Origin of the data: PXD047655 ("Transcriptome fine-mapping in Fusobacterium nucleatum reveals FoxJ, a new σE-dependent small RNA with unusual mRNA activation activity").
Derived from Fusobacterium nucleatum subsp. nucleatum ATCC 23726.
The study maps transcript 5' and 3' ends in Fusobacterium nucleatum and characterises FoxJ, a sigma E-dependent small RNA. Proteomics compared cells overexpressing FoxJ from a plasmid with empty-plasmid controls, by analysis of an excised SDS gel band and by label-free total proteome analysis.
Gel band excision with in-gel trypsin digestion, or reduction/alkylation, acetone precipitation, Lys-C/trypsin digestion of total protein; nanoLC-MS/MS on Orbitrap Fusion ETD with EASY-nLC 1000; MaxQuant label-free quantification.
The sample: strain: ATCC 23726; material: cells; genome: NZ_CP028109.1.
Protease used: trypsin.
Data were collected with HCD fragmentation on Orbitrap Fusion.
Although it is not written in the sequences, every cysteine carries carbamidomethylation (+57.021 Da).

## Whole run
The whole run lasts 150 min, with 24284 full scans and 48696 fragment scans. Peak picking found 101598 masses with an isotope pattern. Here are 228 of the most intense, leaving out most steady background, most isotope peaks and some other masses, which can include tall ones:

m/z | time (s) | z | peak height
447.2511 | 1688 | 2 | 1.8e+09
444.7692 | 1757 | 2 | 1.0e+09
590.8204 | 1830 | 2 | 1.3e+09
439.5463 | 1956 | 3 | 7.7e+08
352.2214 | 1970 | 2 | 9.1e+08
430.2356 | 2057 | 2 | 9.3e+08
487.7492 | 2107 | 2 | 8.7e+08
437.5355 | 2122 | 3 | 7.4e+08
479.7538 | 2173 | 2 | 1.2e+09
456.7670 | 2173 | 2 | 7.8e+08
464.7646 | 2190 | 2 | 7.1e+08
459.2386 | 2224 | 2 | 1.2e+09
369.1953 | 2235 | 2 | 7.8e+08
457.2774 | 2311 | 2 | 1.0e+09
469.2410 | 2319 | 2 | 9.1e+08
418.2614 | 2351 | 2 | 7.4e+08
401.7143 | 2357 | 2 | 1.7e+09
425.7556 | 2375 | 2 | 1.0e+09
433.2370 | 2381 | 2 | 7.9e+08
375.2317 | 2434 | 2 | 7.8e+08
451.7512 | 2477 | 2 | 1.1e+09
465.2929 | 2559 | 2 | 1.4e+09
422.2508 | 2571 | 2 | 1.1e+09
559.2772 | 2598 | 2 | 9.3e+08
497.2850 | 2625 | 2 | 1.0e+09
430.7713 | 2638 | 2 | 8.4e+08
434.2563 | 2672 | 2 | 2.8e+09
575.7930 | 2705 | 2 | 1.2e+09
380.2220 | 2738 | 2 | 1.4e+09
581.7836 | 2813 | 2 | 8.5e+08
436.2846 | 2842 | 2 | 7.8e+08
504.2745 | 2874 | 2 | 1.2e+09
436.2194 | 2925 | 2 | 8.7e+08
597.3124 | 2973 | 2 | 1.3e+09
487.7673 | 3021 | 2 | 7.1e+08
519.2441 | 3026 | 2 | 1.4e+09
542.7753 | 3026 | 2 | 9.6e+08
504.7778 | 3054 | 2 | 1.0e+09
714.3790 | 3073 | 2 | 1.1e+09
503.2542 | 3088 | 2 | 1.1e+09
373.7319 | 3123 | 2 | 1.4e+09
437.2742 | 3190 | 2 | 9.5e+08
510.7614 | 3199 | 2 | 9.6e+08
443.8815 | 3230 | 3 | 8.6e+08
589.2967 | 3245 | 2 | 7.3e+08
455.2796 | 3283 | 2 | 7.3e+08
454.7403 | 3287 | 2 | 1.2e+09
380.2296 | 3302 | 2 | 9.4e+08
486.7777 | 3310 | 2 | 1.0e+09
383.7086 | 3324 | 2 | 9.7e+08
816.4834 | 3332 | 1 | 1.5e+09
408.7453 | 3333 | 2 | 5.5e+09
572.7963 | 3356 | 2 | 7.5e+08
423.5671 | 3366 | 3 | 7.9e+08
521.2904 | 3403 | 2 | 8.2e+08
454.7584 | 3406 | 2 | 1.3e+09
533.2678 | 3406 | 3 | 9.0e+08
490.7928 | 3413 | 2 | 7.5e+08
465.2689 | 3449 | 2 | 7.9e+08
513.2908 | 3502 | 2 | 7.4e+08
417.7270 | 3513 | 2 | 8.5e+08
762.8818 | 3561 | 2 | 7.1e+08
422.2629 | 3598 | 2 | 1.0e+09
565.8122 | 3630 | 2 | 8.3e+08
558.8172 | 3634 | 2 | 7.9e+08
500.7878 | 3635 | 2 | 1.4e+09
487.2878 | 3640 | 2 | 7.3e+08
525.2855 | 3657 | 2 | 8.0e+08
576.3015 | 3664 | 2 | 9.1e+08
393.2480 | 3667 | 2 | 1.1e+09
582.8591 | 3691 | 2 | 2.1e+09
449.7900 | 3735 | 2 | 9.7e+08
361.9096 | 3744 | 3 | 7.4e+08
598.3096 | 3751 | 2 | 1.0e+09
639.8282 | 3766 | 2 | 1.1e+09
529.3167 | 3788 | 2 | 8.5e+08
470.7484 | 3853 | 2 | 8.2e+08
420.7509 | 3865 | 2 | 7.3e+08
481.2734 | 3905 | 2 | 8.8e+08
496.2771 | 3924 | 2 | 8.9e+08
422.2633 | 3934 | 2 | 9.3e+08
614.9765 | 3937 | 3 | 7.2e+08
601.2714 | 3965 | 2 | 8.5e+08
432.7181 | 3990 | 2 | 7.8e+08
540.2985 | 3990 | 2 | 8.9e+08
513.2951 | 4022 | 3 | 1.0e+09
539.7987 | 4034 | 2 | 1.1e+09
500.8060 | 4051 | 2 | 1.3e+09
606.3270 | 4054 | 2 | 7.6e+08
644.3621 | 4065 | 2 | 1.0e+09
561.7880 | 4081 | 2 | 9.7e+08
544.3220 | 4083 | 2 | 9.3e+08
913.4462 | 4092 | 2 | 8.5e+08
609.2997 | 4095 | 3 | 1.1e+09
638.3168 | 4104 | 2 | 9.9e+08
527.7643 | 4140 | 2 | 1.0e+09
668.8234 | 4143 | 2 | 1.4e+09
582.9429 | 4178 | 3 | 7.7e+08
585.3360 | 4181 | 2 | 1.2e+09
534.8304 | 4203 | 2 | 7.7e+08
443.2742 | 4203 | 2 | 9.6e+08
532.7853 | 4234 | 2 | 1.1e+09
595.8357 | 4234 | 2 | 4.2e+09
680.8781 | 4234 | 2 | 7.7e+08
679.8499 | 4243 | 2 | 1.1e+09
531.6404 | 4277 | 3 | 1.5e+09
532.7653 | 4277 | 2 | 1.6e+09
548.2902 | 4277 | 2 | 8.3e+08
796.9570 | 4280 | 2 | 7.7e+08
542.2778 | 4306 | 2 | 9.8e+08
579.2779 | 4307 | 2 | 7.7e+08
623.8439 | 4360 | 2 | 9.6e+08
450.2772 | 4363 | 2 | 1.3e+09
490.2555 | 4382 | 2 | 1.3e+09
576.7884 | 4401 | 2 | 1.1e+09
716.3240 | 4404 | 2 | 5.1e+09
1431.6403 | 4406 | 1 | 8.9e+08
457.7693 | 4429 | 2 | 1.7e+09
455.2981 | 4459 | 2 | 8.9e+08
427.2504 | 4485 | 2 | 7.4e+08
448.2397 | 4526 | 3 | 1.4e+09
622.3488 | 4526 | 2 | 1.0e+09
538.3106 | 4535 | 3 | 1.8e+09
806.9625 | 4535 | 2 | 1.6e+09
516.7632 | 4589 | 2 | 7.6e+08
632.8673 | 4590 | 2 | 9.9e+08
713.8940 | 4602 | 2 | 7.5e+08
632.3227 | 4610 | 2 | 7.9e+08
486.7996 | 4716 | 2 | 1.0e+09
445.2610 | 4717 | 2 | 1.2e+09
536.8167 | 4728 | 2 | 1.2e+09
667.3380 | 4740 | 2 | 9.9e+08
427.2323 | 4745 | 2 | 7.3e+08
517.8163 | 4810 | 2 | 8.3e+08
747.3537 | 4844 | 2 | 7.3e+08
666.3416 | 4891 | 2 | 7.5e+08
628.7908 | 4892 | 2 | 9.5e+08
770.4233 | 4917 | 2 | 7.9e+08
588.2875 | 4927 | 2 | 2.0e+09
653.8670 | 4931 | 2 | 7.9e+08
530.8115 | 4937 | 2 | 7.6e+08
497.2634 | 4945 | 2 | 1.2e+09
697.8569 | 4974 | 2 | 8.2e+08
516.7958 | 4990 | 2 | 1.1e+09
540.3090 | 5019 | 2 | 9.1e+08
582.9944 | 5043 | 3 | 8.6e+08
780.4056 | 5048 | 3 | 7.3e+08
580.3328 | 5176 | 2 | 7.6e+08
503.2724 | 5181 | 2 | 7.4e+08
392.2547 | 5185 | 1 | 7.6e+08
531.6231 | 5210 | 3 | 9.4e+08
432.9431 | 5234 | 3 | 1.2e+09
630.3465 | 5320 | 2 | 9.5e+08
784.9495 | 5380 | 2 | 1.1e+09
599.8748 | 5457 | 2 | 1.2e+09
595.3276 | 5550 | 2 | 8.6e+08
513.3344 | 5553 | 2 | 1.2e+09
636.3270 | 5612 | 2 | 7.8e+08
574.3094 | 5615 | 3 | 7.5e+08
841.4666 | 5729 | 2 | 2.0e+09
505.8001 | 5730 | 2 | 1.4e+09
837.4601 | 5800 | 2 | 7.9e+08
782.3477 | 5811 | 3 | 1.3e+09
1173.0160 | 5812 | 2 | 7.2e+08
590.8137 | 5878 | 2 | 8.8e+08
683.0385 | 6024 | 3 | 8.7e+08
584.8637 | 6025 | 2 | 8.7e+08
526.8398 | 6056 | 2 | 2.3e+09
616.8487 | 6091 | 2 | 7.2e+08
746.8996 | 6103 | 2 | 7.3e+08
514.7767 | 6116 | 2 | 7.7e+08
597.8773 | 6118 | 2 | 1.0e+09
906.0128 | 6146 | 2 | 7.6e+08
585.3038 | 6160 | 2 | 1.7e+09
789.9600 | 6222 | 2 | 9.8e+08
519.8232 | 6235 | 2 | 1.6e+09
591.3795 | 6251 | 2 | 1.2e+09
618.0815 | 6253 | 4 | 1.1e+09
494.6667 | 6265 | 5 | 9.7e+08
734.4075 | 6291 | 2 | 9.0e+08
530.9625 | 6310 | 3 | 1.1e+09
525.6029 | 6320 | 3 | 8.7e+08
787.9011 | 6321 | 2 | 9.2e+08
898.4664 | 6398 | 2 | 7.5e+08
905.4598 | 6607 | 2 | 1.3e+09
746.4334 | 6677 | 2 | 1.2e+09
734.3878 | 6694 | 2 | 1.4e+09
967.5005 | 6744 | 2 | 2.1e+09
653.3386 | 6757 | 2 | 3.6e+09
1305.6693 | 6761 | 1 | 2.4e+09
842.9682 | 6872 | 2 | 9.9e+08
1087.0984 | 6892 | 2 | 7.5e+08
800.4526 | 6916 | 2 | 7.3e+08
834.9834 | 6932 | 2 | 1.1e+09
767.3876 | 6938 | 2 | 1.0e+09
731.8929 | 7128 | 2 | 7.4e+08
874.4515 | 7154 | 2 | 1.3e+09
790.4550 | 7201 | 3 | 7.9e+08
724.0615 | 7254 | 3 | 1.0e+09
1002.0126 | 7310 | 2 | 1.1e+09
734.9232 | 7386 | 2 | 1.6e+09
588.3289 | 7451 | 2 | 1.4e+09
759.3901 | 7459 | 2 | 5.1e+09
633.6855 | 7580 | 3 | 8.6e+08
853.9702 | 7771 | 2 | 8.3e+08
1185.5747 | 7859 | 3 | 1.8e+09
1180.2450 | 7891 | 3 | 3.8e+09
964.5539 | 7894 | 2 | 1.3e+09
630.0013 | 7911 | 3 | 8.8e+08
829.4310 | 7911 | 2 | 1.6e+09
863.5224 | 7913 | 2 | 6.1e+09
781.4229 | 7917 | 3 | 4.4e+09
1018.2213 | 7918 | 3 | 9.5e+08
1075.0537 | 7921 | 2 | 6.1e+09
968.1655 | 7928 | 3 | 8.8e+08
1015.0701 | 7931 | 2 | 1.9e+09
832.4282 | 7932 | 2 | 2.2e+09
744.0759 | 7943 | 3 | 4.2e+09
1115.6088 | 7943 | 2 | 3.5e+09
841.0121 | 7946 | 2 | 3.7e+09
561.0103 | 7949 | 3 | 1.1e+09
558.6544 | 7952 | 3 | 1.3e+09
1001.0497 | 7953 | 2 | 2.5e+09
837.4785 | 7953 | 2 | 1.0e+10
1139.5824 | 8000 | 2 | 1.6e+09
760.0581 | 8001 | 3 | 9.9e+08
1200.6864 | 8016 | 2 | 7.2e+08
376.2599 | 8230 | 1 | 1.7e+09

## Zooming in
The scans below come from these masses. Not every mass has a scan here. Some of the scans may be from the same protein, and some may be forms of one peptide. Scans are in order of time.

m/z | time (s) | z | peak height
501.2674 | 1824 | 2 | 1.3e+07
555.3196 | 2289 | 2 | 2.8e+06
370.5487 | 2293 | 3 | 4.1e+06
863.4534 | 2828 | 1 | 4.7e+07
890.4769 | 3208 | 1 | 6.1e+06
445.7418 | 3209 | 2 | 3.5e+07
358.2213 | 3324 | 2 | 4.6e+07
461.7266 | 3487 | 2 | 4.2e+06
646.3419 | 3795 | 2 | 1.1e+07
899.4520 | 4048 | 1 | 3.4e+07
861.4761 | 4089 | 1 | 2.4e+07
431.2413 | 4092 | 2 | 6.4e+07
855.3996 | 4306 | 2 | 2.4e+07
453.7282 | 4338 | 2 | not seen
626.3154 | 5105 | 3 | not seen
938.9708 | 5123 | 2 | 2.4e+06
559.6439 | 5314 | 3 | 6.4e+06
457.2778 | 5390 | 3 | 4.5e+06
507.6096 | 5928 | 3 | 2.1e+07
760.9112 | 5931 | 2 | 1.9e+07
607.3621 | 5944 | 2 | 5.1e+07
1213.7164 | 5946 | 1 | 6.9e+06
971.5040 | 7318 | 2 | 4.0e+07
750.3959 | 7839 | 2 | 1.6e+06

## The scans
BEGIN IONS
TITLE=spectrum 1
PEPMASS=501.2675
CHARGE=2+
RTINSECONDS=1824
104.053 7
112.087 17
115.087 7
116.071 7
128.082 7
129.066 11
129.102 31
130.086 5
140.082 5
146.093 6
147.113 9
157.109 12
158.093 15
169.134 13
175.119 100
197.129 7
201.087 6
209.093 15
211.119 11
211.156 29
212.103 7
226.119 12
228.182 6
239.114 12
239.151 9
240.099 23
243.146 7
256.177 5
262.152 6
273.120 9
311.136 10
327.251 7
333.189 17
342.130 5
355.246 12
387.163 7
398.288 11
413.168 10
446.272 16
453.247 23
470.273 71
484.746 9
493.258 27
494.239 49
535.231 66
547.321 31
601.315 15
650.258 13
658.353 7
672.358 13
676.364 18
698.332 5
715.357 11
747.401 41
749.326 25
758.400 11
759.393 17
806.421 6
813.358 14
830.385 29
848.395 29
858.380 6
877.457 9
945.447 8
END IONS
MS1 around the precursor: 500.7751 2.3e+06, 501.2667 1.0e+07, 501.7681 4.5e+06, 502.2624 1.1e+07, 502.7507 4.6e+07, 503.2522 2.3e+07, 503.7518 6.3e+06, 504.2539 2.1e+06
Candidate: NKSPEDAIK
Reliability: probable
Competing matches: nothing close
Source protein: Galactose/methyl galactoside import ATP-binding protein MglA (mglA, Q8REE1)
Fragment annotation:
y1-H2O: 129.102
y1-NH3: 130.086
y1: 147.113
b2-NH3: 226.119
b2: 243.146
y6: 672.358
y7: 759.393
Likely also present: QQAETIASR (2+, m/z 502.26): y1 175.119, y2 262.152, y3 333.189, y4 446.272, y5 547.321, y6 676.364, y7 747.401

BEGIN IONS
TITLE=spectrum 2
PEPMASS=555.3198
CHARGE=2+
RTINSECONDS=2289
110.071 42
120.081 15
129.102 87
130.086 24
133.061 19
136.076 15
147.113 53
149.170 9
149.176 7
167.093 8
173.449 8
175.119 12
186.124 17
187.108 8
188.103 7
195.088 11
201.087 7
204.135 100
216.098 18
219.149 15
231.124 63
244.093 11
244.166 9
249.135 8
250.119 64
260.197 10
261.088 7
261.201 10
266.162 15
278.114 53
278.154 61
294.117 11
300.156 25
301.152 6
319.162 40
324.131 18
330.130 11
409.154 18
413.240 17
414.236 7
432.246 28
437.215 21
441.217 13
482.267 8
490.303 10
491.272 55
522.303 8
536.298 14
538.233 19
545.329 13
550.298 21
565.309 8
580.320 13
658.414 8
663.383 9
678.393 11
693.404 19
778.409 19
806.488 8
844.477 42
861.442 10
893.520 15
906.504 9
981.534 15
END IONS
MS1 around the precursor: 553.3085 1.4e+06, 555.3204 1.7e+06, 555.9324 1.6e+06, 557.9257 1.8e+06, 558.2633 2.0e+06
Candidate: KHGEIILN[Deamidated]GK
Reliability: secure
Competing matches: nothing close
Source protein: Galactose/methyl galactoside import ATP-binding protein MglA (mglA, Q8REE1)
Fragment annotation:
Imm-H: 110.071
y1-H2O: 129.102
y1-NH3: 130.086
y1: 147.113
y2-H2O: 186.124
y2-NH3: 187.108
y2: 204.135
b2-NH3: 249.135
b2: 266.162
int(GEI): 300.156
y3-H2O: 301.152
y3: 319.162
int(HGE): 324.131
int(GEII): 413.240
y4-H2O: 414.236
y4: 432.246
int(HGEI): 437.215
b9++: 482.267
y9++: 491.272
y5: 545.329
b5: 565.309
y6: 658.414
b6: 678.393
y8: 844.477
b8: 906.504
y9: 981.534

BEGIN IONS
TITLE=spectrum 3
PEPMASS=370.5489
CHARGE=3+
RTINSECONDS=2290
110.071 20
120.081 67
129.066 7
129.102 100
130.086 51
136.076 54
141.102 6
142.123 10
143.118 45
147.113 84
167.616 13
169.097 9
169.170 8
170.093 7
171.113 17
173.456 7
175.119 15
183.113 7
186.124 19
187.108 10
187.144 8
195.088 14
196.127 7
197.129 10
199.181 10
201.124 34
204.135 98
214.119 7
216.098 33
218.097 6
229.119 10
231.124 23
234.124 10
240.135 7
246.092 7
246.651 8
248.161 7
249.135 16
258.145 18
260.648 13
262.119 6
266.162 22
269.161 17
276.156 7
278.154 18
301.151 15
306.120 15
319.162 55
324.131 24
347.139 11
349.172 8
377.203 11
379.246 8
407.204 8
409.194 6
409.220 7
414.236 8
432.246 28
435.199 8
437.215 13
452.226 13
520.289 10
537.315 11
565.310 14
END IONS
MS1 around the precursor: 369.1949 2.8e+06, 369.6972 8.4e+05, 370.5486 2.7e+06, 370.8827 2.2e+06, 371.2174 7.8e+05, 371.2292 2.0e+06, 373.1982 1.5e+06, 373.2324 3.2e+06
The same neutral mass as scan 2, in a different charge state and at about the same time. Recurring here: that scan's b2, b5, y1, y2, y3 and y4.
Candidate: KHGEIILN[Deamidated]GK
Reliability: secure
Competing matches: nothing close
Source protein: Galactose/methyl galactoside import ATP-binding protein MglA (mglA, Q8REE1)
Fragment annotation:
Imm-H: 110.071
y1-H2O: 129.102
y1-NH3: 130.086
y1: 147.113
y2-H2O: 186.124
y2-NH3: 187.108
y2: 204.135
b2-NH3: 249.135
b2: 266.162
y3-H2O: 301.151
int(HGE-H2O): 306.120
y3: 319.162
int(HGE): 324.131
y4-H2O: 414.236
y4: 432.246
b4-NH3: 435.199
int(HGEI): 437.215
b4: 452.226
a5: 537.315
b5: 565.310

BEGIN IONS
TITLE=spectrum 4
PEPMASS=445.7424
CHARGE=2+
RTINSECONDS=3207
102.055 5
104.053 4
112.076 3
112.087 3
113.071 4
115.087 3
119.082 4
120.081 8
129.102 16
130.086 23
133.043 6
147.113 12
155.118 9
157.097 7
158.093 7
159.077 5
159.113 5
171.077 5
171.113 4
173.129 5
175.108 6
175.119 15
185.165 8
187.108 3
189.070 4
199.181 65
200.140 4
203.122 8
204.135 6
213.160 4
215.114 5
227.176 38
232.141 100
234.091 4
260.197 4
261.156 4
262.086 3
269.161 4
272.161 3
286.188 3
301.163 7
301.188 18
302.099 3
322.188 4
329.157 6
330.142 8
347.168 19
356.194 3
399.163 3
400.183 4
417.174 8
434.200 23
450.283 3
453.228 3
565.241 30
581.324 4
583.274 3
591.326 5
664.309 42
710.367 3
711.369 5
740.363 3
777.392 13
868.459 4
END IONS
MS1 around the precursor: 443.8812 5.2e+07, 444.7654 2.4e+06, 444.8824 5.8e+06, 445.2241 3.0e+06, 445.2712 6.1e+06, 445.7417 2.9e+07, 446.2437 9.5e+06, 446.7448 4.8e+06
Candidate: ILVMSN[Deamidated]GR
Reliability: secure
Competing matches: nothing close
Source protein: Galactose/methyl galactoside import ATP-binding protein MglA (mglA, Q8REE1)
Fragment annotation:
Imm-M: 104.053
Imm-R-NH3: 112.087
y1-NH3: 158.093
y1: 175.119
int(LV-CO): 185.165
a2: 199.181
int(LV): 213.160
y2-NH3: 215.114
b2: 227.176
y2: 232.141
y3-H2O: 329.157
y3-NH3: 330.142
y3: 347.168
y4-NH3: 417.174
y4: 434.200
y5: 565.241
y6: 664.309
y7: 777.392

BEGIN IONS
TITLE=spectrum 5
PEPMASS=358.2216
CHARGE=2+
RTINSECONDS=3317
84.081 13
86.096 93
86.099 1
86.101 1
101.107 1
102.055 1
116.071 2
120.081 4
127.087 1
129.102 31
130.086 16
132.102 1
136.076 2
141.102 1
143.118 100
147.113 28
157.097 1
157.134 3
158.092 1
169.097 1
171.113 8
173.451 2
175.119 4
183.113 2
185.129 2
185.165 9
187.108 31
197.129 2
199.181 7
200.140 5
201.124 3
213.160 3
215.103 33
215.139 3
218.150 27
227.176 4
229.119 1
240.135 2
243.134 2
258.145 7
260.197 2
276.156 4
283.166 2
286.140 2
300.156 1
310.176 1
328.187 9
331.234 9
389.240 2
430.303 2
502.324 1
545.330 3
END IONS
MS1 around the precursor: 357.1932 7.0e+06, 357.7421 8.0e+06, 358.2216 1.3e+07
Candidate: GIDVLAK
Reliability: probable
Competing matches: nothing close
Source protein: Galactose/methyl galactoside import ATP-binding protein MglA (mglA, Q8REE1)
Fragment annotation:
Imm-K-NH3: 84.081
Imm-L/I: 86.096
Imm-K: 101.107
y1-H2O: 129.102
y1-NH3: 130.086
a2: 143.118
y1: 147.113
int(LA-CO): 157.134
b2: 171.113
int(LA): 185.129
int(VL-CO): 185.165
int(DV-CO): 187.108
y2-H2O: 200.140
y2-NH3: 201.124
int(VL): 213.160
int(DV): 215.103
y2: 218.150
int(ID): 229.119
a3: 258.145
b3: 286.140
int(IDV): 328.187
y3: 331.234
y4: 430.303
y5: 545.330

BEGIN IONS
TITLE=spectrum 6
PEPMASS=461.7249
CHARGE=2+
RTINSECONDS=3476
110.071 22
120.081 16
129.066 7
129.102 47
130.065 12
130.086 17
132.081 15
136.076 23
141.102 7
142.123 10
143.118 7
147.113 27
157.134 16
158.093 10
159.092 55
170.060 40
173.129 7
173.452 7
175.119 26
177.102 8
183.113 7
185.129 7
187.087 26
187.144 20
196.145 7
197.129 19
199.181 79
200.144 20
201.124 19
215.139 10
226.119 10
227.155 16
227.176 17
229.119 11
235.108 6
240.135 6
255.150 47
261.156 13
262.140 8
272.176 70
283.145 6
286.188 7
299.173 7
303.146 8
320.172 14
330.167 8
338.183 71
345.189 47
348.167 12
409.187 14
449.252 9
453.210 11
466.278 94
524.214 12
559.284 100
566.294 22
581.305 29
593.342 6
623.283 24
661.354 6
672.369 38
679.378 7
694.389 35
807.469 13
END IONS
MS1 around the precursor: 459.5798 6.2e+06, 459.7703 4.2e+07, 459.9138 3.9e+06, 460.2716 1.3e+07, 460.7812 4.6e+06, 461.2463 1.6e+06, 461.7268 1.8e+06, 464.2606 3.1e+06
Candidate: WIVDSM[Oxidation]R
Reliability: secure
Competing matches: nothing close
Source protein: Galactose/methyl galactoside import ATP-binding protein MglA (mglA, Q8REE1)
Fragment annotation:
y1-NH3: 158.093
Imm-W: 159.092
y1: 175.119
a2: 272.176
y3-CH4SO: 345.189
y3: 409.187
precursor-NH3++: 453.210
y4: 524.214
y5-CH4SO: 559.284
y5: 623.283
y6-CH4SO: 672.369

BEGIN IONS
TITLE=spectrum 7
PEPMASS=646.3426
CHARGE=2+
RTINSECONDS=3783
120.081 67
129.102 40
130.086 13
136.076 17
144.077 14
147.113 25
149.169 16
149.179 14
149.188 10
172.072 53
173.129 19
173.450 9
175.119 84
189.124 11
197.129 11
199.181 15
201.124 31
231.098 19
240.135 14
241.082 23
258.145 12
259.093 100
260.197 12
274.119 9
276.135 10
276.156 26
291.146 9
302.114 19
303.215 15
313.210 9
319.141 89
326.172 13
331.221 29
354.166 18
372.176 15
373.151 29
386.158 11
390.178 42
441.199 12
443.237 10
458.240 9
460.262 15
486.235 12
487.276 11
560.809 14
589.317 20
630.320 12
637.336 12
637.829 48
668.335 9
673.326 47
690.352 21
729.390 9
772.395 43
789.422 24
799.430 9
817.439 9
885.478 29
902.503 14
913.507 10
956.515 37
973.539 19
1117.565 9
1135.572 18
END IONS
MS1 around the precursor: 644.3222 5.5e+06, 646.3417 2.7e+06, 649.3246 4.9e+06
Candidate: NGFALVTEERR
Reliability: secure
Competing matches: nothing close
Source protein: Galactose/methyl galactoside import ATP-binding protein MglA (mglA, Q8REE1)
Fragment annotation:
Imm-F: 120.081
a2: 144.077
b2: 172.072
int(VT-CO): 173.129
y1: 175.119
int(VT): 201.124
int(TE): 231.098
int(EE-H2O): 241.082
int(EE): 259.093
int(GFA): 276.135
a3: 291.146
b3-NH3: 302.114
y2-H2O: 313.210
b3: 319.141
y2: 331.221
b4-NH3: 373.151
b4: 390.178
y3-NH3: 443.237
y3: 460.262
b5-NH3: 486.235
y8++: 487.276
y9++: 560.809
y10++: 589.317
precursor-H2O++: 637.336
precursor-NH3++: 637.829
y5-NH3: 673.326
y5: 690.352
y6-NH3: 772.395
y6: 789.422
y7-NH3: 885.478
y7: 902.503
y8-NH3: 956.515
y8: 973.539
b10: 1117.565

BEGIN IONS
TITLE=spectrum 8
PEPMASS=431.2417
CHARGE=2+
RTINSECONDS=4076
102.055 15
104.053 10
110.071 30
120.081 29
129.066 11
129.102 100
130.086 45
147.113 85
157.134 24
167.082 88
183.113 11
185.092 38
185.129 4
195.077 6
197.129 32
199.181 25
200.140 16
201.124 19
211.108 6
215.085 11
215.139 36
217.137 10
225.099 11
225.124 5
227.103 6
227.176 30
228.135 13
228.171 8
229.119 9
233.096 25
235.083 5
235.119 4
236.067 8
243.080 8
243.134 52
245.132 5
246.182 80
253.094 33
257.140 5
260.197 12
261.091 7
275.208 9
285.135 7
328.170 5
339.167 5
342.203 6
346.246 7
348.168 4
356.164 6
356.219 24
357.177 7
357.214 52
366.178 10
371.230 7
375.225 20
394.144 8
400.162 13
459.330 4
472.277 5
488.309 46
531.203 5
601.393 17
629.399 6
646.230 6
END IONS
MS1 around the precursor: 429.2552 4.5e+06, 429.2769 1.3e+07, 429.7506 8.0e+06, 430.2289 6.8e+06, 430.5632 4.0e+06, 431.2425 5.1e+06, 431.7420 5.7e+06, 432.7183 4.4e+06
Candidate: EMILEVK
Reliability: secure
Competing matches: nothing close
Source protein: Galactose/methyl galactoside import ATP-binding protein MglA (mglA, Q8REE1)
Fragment annotation:
a1: 102.055
Imm-M: 104.053
y1-H2O: 129.102
y1-NH3: 130.086
y1: 147.113
y2-H2O: 228.171
a2: 233.096
b2-H2O: 243.080
y2: 246.182
b2: 261.091
int(LEV): 342.203
b3-H2O: 356.164
int(ILE): 356.219
y3-H2O: 357.214
y3: 375.225
y4: 488.309
y5: 601.393

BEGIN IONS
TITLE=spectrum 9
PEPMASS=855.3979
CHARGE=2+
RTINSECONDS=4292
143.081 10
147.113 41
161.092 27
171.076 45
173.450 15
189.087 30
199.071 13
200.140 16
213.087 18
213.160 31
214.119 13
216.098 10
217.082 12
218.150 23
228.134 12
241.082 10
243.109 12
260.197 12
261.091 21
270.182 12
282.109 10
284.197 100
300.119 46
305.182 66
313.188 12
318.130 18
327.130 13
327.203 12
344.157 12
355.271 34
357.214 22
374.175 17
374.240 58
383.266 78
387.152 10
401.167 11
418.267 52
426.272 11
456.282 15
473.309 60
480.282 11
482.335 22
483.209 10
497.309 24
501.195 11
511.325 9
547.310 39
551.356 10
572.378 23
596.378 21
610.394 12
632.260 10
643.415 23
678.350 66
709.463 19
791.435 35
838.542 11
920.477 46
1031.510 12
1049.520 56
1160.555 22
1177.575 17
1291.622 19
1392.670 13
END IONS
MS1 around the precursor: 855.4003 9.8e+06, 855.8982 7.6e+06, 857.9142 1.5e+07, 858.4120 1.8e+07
Candidate: TSETNQEEIMELSAK
Reliability: secure
Competing matches: nothing close
Source protein: Galactose/methyl galactoside import ATP-binding protein MglA (mglA, Q8REE1)
Fragment annotation:
y1: 147.113
a2: 161.092
b2-H2O: 171.076
b2: 189.087
int(SE-H2O): 199.071
y2-H2O: 200.140
int(TN): 216.098
int(SE): 217.082
y2: 218.150
int(NQ): 243.109
int(ME): 261.091
b3-H2O: 300.119
y3: 305.182
b3: 318.130
int(TNQ): 344.157
int(EIM): 374.175
int(QEE): 387.152
b4-H2O: 401.167
y4: 418.267
int(NQEE): 501.195
y5: 547.310
y6: 678.350
y7: 791.435
y8: 920.477
y9-H2O: 1031.510
y9: 1049.520
y10-NH3: 1160.555
y10: 1177.575
y11: 1291.622
y12: 1392.670

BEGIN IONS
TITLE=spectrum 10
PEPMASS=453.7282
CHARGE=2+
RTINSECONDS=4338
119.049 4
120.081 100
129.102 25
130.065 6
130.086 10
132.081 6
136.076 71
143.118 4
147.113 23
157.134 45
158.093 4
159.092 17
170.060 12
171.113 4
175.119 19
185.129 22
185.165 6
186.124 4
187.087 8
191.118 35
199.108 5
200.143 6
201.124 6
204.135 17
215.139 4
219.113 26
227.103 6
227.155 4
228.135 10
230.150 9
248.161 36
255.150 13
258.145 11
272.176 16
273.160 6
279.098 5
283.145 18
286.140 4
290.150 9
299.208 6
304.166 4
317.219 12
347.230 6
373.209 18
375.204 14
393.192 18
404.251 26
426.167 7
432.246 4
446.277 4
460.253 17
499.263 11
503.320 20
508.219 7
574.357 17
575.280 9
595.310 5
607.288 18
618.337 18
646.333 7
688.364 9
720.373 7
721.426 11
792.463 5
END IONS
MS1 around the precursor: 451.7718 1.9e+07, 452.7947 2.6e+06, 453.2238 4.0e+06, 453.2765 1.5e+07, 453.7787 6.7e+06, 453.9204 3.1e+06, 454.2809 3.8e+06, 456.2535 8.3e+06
Against scan 6, this peptide measures about 15.99 Da lighter. Recurring here: that scan's y1. Moved by the same mass: scan 6's y3 to 393.192, y4 to 508.219, y5 to 607.288.
Candidate: WIVDSMR
Reliability: probable
Competing matches: nothing close
Source protein: Galactose/methyl galactoside import ATP-binding protein MglA (mglA, Q8REE1)
Fragment annotation:
y1-NH3: 158.093
Imm-W: 159.092
y1: 175.119
a2: 272.176
y3: 393.192
y4: 508.219
y5: 607.288
y6: 720.373
Likely also present: LAFAVGVTK (2+, m/z 453.28): y1 147.113, b2 185.129, y2 248.161, y3 347.230, y4 404.251, y5 503.320, y6 574.357, y7 721.426, y8 792.463

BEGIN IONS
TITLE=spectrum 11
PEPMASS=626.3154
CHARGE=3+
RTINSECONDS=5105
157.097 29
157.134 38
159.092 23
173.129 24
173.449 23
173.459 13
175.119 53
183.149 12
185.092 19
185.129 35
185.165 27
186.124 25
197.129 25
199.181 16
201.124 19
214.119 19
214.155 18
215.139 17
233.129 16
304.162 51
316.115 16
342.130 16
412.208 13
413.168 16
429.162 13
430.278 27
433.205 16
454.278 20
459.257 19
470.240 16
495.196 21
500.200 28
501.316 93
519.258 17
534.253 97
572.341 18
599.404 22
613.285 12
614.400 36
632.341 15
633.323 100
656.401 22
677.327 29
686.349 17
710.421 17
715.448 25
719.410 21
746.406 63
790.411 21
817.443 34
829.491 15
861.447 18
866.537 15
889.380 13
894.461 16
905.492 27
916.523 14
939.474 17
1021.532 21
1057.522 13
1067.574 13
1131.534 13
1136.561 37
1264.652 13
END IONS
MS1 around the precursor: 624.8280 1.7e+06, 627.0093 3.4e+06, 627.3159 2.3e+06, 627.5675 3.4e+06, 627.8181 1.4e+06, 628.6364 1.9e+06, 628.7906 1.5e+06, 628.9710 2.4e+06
Candidate: SPEDAIKN[Deamidated]GFALVTEER
Reliability: secure
Competing matches: nothing close
Source protein: Galactose/methyl galactoside import ATP-binding protein MglA (mglA, Q8REE1)
Fragment annotation:
a2: 157.097
y1: 175.119
b2: 185.092
y2: 304.162
int(EDA): 316.115
int(PED): 342.130
int(PEDA): 413.168
b4: 429.162
y3: 433.205
b5: 500.200
y4: 534.253
b6: 613.285
y5: 633.323
y6: 746.406
y7: 817.443
y9: 1021.532
b11: 1131.534
y10: 1136.561
y11: 1264.652

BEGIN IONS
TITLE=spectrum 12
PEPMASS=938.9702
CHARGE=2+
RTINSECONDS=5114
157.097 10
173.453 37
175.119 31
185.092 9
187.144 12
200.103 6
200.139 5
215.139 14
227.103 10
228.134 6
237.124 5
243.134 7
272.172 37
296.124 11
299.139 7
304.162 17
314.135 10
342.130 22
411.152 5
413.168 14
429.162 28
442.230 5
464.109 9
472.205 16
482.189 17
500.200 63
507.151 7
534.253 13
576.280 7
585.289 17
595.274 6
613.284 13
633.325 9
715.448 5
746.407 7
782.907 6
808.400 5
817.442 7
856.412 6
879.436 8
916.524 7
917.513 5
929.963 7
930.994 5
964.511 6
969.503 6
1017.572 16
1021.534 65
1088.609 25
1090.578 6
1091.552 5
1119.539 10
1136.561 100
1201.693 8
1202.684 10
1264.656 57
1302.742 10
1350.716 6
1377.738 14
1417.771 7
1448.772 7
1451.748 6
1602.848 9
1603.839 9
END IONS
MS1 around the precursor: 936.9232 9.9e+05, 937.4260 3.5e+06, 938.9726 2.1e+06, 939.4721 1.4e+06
Same neutral mass as scan 11, at another charge and at about the same time. Recurring here: that scan's y2, y4, y5, y6, y7, y9, y10 and y11.
Candidate: SPEDAIKN[Deamidated]GFALVTEER
Reliability: secure
Competing matches: nothing close
Source protein: Galactose/methyl galactoside import ATP-binding protein MglA (mglA, Q8REE1)
Fragment annotation:
a2: 157.097
y1: 175.119
b2: 185.092
int(PE): 227.103
b3-H2O: 296.124
y2: 304.162
b3: 314.135
int(PED): 342.130
b4-H2O: 411.152
int(PEDA): 413.168
b4: 429.162
a5: 472.205
b5-H2O: 482.189
b5: 500.200
y4: 534.253
a6: 585.289
b6-H2O: 595.274
b6: 613.284
y5: 633.325
y6: 746.407
y7: 817.442
b8: 856.412
precursor-H2O++: 929.963
y8: 964.511
y9: 1021.534
y10-NH3: 1119.539
y10: 1136.561
y11: 1264.656
y12: 1377.738
y13: 1448.772

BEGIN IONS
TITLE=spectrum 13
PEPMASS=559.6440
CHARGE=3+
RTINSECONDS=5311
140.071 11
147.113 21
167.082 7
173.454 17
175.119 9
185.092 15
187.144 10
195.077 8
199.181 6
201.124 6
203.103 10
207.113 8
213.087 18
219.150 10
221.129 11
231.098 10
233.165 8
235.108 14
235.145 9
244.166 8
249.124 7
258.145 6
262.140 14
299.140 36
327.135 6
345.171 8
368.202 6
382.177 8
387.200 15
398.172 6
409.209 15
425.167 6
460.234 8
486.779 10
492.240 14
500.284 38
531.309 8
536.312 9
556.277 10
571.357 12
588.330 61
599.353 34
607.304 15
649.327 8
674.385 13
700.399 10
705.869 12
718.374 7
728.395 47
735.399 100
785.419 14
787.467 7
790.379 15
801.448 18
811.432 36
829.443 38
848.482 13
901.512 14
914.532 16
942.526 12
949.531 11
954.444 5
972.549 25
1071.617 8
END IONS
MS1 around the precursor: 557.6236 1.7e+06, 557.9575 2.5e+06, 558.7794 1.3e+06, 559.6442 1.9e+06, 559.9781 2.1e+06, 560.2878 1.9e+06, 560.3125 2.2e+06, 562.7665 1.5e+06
Candidate: RTEIVETIFGMRPK
Reliability: secure
Competing matches: nothing close
Source protein: Galactose/methyl galactoside import ATP-binding protein MglA (mglA, Q8REE1)
Fragment annotation:
y1: 147.113
y2: 244.166
int(GMR): 345.171
y6++: 368.202
b3: 387.200
int(FGMR): 492.240
b4: 500.284
y4: 531.309
a5: 571.357
y5: 588.330
b5: 599.353
a6: 700.399
y6-NH3: 718.374
b6: 728.395
y6: 735.399
a7: 801.448
b7-H2O: 811.432
b7: 829.443
y7: 848.482
a8: 914.532
b8: 942.526
y8: 949.531
Likely also present: ETETFVANIIREEK (3+, m/z 560.29): b2 231.098, y5 674.385, y6 787.467, y7 901.512, y8 972.549, y9 1071.617

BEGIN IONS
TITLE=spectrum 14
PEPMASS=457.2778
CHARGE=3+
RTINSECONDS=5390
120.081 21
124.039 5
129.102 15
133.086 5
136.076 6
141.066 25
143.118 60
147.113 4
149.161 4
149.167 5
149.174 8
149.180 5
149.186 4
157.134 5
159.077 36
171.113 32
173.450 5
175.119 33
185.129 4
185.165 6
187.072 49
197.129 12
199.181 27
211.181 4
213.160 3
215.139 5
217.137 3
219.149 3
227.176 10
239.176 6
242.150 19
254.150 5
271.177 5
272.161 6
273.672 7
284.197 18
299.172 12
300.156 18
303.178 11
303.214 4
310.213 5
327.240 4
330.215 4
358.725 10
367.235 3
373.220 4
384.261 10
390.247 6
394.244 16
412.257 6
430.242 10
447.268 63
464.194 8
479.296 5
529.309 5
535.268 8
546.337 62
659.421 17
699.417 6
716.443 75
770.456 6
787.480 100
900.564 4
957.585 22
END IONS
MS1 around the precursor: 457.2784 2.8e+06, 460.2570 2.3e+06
Candidate: GEILGIAGLVGSKR
Reliability: secure
Competing matches: nothing close
Source protein: Galactose/methyl galactoside import ATP-binding protein MglA (mglA, Q8REE1)
Fragment annotation:
int(LG-CO): 143.118
int(IA-CO): 157.134
a2: 159.077
int(LG): 171.113
y1: 175.119
int(IA): 185.129
int(LV-CO): 185.165
b2: 187.072
int(IL-CO): 199.181
int(LV): 213.160
int(IL): 227.176
int(GIA): 242.150
a3: 272.161
y5++: 273.672
int(ILG): 284.197
int(GIAG): 299.172
b3: 300.156
y2: 303.214
y6++: 330.215
y7++: 358.725
y3-NH3: 373.220
y3: 390.247
y8++: 394.244
y4-NH3: 430.242
y4: 447.268
y10++: 479.296
y5-NH3: 529.309
y5: 546.337
y6: 659.421
y7-NH3: 699.417
y7: 716.443
y8-NH3: 770.456
y8: 787.480
y9: 900.564
y10: 957.585

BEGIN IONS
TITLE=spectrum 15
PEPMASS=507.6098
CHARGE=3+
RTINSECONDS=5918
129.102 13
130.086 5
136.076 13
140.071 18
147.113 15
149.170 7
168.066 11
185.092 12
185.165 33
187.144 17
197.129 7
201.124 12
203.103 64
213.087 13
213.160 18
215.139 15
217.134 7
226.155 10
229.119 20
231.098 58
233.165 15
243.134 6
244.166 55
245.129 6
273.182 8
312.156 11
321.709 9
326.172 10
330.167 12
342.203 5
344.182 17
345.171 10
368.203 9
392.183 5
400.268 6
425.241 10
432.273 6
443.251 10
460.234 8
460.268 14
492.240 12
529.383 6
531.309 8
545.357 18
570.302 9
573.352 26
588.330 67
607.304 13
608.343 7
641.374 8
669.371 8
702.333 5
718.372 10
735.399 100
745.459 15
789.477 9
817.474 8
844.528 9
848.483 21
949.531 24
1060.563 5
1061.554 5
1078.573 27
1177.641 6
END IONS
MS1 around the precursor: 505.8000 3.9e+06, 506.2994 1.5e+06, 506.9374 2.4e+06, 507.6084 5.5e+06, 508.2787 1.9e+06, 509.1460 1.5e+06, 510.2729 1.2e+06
Compared with scan 13, the neutral mass is about 156.10 Da lighter. The peaks in common include that scan's y1, y2, y4, y5, y6, y6++, y7 and y8. Shifted by that mass: scan 13's b3 to 231.098 (b2 here), b4 to 344.182 (b3 here), b5 to 443.251 (b4 here).
Candidate: TEIVETIFGMRPK
Reliability: secure
Competing matches: nothing close
Source protein: Galactose/methyl galactoside import ATP-binding protein MglA (mglA, Q8REE1)
Fragment annotation:
y1-H2O: 129.102
y1-NH3: 130.086
y1: 147.113
int(IV-CO): 185.165
int(TI-CO): 187.144
int(TI-H2O): 197.129
int(VE-CO): 201.124
a2: 203.103
b2-H2O: 213.087
int(IV): 213.160
int(TI): 215.139
y2-H2O: 226.155
int(VE): 229.119
b2: 231.098
int(EI): 243.134
y2: 244.166
int(VET-H2O): 312.156
b3-H2O: 326.172
int(VET): 330.167
int(EIV): 342.203
b3: 344.182
int(GMR): 345.171
y6++: 368.203
y3: 400.268
b4-H2O: 425.241
b4: 443.251
int(FGMR): 492.240
y4: 531.309
y5: 588.330
y6-NH3: 718.372
y6: 735.399
y7: 848.483
y8: 949.531
y9-H2O: 1060.563
y9-NH3: 1061.554
y9: 1078.573
y10: 1177.641

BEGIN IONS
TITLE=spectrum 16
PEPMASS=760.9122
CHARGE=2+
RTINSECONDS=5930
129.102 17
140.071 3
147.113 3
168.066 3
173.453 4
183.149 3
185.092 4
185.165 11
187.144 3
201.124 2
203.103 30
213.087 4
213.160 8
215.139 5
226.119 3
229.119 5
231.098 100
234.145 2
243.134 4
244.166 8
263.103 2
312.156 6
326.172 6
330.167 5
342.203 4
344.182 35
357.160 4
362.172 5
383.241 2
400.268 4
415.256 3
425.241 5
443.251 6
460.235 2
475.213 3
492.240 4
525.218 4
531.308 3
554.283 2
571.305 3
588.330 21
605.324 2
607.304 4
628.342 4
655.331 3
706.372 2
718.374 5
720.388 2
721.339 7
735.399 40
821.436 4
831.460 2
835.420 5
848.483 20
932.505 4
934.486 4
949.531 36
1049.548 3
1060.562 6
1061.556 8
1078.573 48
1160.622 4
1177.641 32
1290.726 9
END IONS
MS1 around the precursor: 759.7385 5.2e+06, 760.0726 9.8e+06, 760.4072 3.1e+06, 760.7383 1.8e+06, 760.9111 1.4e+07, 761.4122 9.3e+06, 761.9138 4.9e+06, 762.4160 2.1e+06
The same neutral mass as scan 15, in a different charge state and at about the same time. Recurring here: that scan's y3, y4, y5, y6, y7, y8, y9 and y10.
Candidate: TEIVETIFGMRPK
Reliability: secure
Competing matches: nothing close
Source protein: Galactose/methyl galactoside import ATP-binding protein MglA (mglA, Q8REE1)
Fragment annotation:
y1-H2O: 129.102
y1: 147.113
int(IV-CO): 185.165
int(TI-CO): 187.144
int(VE-CO): 201.124
a2: 203.103
b2-H2O: 213.087
int(IV): 213.160
int(TI): 215.139
int(VE): 229.119
b2: 231.098
int(EI): 243.134
y2: 244.166
int(VET-H2O): 312.156
b3-H2O: 326.172
int(VET): 330.167
int(EIV): 342.203
b3: 344.182
y3-NH3: 383.241
y3: 400.268
a4: 415.256
b4-H2O: 425.241
b4: 443.251
int(FGMR): 492.240
y4: 531.308
b5-H2O: 554.283
y5-NH3: 571.305
y5: 588.330
b6-H2O: 655.331
y6-NH3: 718.374
y6: 735.399
y7-NH3: 831.460
y7: 848.483
y8-NH3: 932.505
y8: 949.531
y9-H2O: 1060.562
y9-NH3: 1061.556
y9: 1078.573
y10-NH3: 1160.622
y10: 1177.641
y11: 1290.726

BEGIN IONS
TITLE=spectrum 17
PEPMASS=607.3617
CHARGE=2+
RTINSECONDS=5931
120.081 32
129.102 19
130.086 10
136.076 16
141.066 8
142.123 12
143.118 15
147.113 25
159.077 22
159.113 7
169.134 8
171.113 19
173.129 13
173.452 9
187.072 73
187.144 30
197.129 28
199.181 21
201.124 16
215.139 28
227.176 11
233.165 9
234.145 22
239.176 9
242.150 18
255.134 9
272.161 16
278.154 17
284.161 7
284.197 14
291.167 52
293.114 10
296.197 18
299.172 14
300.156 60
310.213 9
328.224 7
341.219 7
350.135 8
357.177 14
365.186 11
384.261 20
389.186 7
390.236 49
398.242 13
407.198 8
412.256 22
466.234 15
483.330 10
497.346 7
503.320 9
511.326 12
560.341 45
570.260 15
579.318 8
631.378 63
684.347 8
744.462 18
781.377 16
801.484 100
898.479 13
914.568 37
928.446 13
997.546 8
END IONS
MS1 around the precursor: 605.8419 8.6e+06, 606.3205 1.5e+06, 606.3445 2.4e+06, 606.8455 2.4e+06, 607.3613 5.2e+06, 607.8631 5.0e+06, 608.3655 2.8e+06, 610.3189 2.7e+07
Against scan 14, this peptide measures about 156.10 Da lighter. Recurring here: that scan's b2 and b3. Moved by the same mass: scan 14's y2 to 147.113 (y1 here), y3 to 234.145 (y2 here), y4 to 291.167 (y3 here), y5 to 390.236 (y4 here), y6 to 503.320 (y5 here).
Candidate: GEILGIAGLVGSK
Reliability: secure
Competing matches: nothing close
Source protein: Galactose/methyl galactoside import ATP-binding protein MglA (mglA, Q8REE1)
Fragment annotation:
y1-H2O: 129.102
y1-NH3: 130.086
int(LG-CO): 143.118
y1: 147.113
a2: 159.077
int(LG): 171.113
b2: 187.072
int(IL-CO): 199.181
int(IL): 227.176
y2: 234.145
int(GIA): 242.150
a3: 272.161
int(ILG): 284.197
y3: 291.167
int(GIAG): 299.172
b3: 300.156
int(AGLV): 341.219
y4: 390.236
y5: 503.320
y6: 560.341
y7: 631.378
y8: 744.462
y9: 801.484
y10: 914.568

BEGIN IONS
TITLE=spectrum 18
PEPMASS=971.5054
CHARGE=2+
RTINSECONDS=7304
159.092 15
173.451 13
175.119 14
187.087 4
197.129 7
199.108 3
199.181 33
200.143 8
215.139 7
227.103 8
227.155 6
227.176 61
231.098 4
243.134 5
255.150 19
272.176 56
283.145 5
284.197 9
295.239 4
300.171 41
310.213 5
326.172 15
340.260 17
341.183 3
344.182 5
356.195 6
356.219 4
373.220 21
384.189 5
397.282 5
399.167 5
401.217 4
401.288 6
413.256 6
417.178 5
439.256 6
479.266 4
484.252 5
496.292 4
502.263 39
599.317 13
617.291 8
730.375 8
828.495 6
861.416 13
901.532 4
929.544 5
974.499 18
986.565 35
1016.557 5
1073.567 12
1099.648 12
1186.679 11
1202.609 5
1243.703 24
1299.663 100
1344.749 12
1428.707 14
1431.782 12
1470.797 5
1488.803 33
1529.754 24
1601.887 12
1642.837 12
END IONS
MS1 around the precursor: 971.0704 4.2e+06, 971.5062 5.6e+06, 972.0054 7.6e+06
Candidate: WLLTEPEVLMLDEPTR
Reliability: secure
Competing matches: nothing close
Source protein: Galactose/methyl galactoside import ATP-binding protein MglA (mglA, Q8REE1)
Fragment annotation:
Imm-W: 159.092
y1: 175.119
int(LT-H2O): 197.129
int(PT): 199.108
int(LL-CO): 199.181
int(LT): 215.139
int(EP): 227.103
int(LL): 227.176
int(TE): 231.098
a2: 272.176
b2: 300.171
int(PEV): 326.172
int(LTE): 344.182
y3-NH3: 356.195
y3: 373.220
b3: 413.256
int(PEVL): 439.256
y4-H2O: 484.252
b4-H2O: 496.292
y4: 502.263
y5: 617.291
y6: 730.375
y7: 861.416
y8: 974.499
y9: 1073.567
y10: 1202.609
y11: 1299.663
y12: 1428.707
y13: 1529.754
y14: 1642.837

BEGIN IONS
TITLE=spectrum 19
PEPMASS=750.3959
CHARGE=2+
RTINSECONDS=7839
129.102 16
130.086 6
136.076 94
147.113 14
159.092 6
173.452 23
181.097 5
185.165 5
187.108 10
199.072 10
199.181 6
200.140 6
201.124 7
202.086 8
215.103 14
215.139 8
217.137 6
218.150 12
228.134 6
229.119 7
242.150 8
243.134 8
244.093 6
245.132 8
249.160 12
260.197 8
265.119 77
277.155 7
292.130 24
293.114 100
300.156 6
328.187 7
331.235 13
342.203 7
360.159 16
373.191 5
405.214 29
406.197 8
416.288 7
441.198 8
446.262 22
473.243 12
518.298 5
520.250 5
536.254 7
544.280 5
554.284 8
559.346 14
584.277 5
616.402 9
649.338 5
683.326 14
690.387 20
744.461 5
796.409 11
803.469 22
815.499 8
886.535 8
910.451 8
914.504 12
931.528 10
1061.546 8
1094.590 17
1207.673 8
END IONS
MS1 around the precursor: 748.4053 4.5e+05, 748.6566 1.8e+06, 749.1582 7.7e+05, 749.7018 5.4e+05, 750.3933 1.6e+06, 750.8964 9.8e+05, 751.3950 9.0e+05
Candidate: YEIYQLMIDLAK
Reliability: secure
Competing matches: nothing close
Source protein: Galactose/methyl galactoside import ATP-binding protein MglA (mglA, Q8REE1)
Fragment annotation:
y1-H2O: 129.102
y1-NH3: 130.086
Imm-Y: 136.076
y1: 147.113
y2-H2O: 200.140
y2-NH3: 201.124
int(EI-CO): 215.139
int(LM-CO): 217.137
y2: 218.150
int(ID): 229.119
int(QL): 242.150
int(EI): 243.134
int(LM): 245.132
int(IY-CO): 249.160
a2: 265.119
int(IY): 277.155
int(YQ): 292.130
b2: 293.114
int(DLA): 300.156
y3: 331.235
int(IDL): 342.203
int(MID): 360.159
int(QLM): 373.191
int(IYQ): 405.214
b3: 406.197
y4: 446.262
int(LMID): 473.243
int(IYQL): 518.298
int(YQLM): 536.254
y5: 559.346
y6: 690.387
y7: 803.469
y8-NH3: 914.504
y8: 931.528
y9: 1094.590
y10: 1207.673

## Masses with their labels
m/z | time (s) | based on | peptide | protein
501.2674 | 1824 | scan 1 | NKSPEDAIK | mglA
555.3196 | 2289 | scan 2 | KHGEIILN[Deamidated]GK | mglA
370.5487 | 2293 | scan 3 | KHGEIILN[Deamidated]GK | mglA
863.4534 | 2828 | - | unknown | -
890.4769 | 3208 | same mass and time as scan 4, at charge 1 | ILVMSN[Deamidated]GR | mglA
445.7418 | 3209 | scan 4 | ILVMSN[Deamidated]GR | mglA
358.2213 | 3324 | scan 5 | GIDVLAK | mglA
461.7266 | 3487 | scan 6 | WIVDSM[Oxidation]R | mglA
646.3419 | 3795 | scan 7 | NGFALVTEERR | mglA
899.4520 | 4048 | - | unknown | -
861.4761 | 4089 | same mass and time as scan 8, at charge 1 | EMILEVK | mglA
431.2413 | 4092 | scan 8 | EMILEVK | mglA
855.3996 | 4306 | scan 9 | TSETNQEEIMELSAK | mglA
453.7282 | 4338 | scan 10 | WIVDSMR | mglA
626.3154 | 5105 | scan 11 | SPEDAIKN[Deamidated]GFALVTEER | mglA
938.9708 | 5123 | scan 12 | SPEDAIKN[Deamidated]GFALVTEER | mglA
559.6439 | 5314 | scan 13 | RTEIVETIFGMRPK | mglA
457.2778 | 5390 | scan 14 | GEILGIAGLVGSKR | mglA
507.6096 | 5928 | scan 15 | TEIVETIFGMRPK | mglA
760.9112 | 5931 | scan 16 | TEIVETIFGMRPK | mglA
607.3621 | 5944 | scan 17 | GEILGIAGLVGSK | mglA
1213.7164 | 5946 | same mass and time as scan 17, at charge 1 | GEILGIAGLVGSK | mglA
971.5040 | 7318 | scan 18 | WLLTEPEVLMLDEPTR | mglA
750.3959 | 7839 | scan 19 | YEIYQLMIDLAK | mglA

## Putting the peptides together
- Scans 1, 2, 3, 4, 5, 6, 7, 8, 9, 10, 11, 12, 13, 14, 15, 16, 17, 18 and 19: 15 peptides of Galactose/methyl galactoside import ATP-binding protein MglA (mglA, Q8REE1). These scans cover residues 257-263, 283-319, 323-342, 382-388, 414-448, 470-477 and 484-498 of its 500 residues.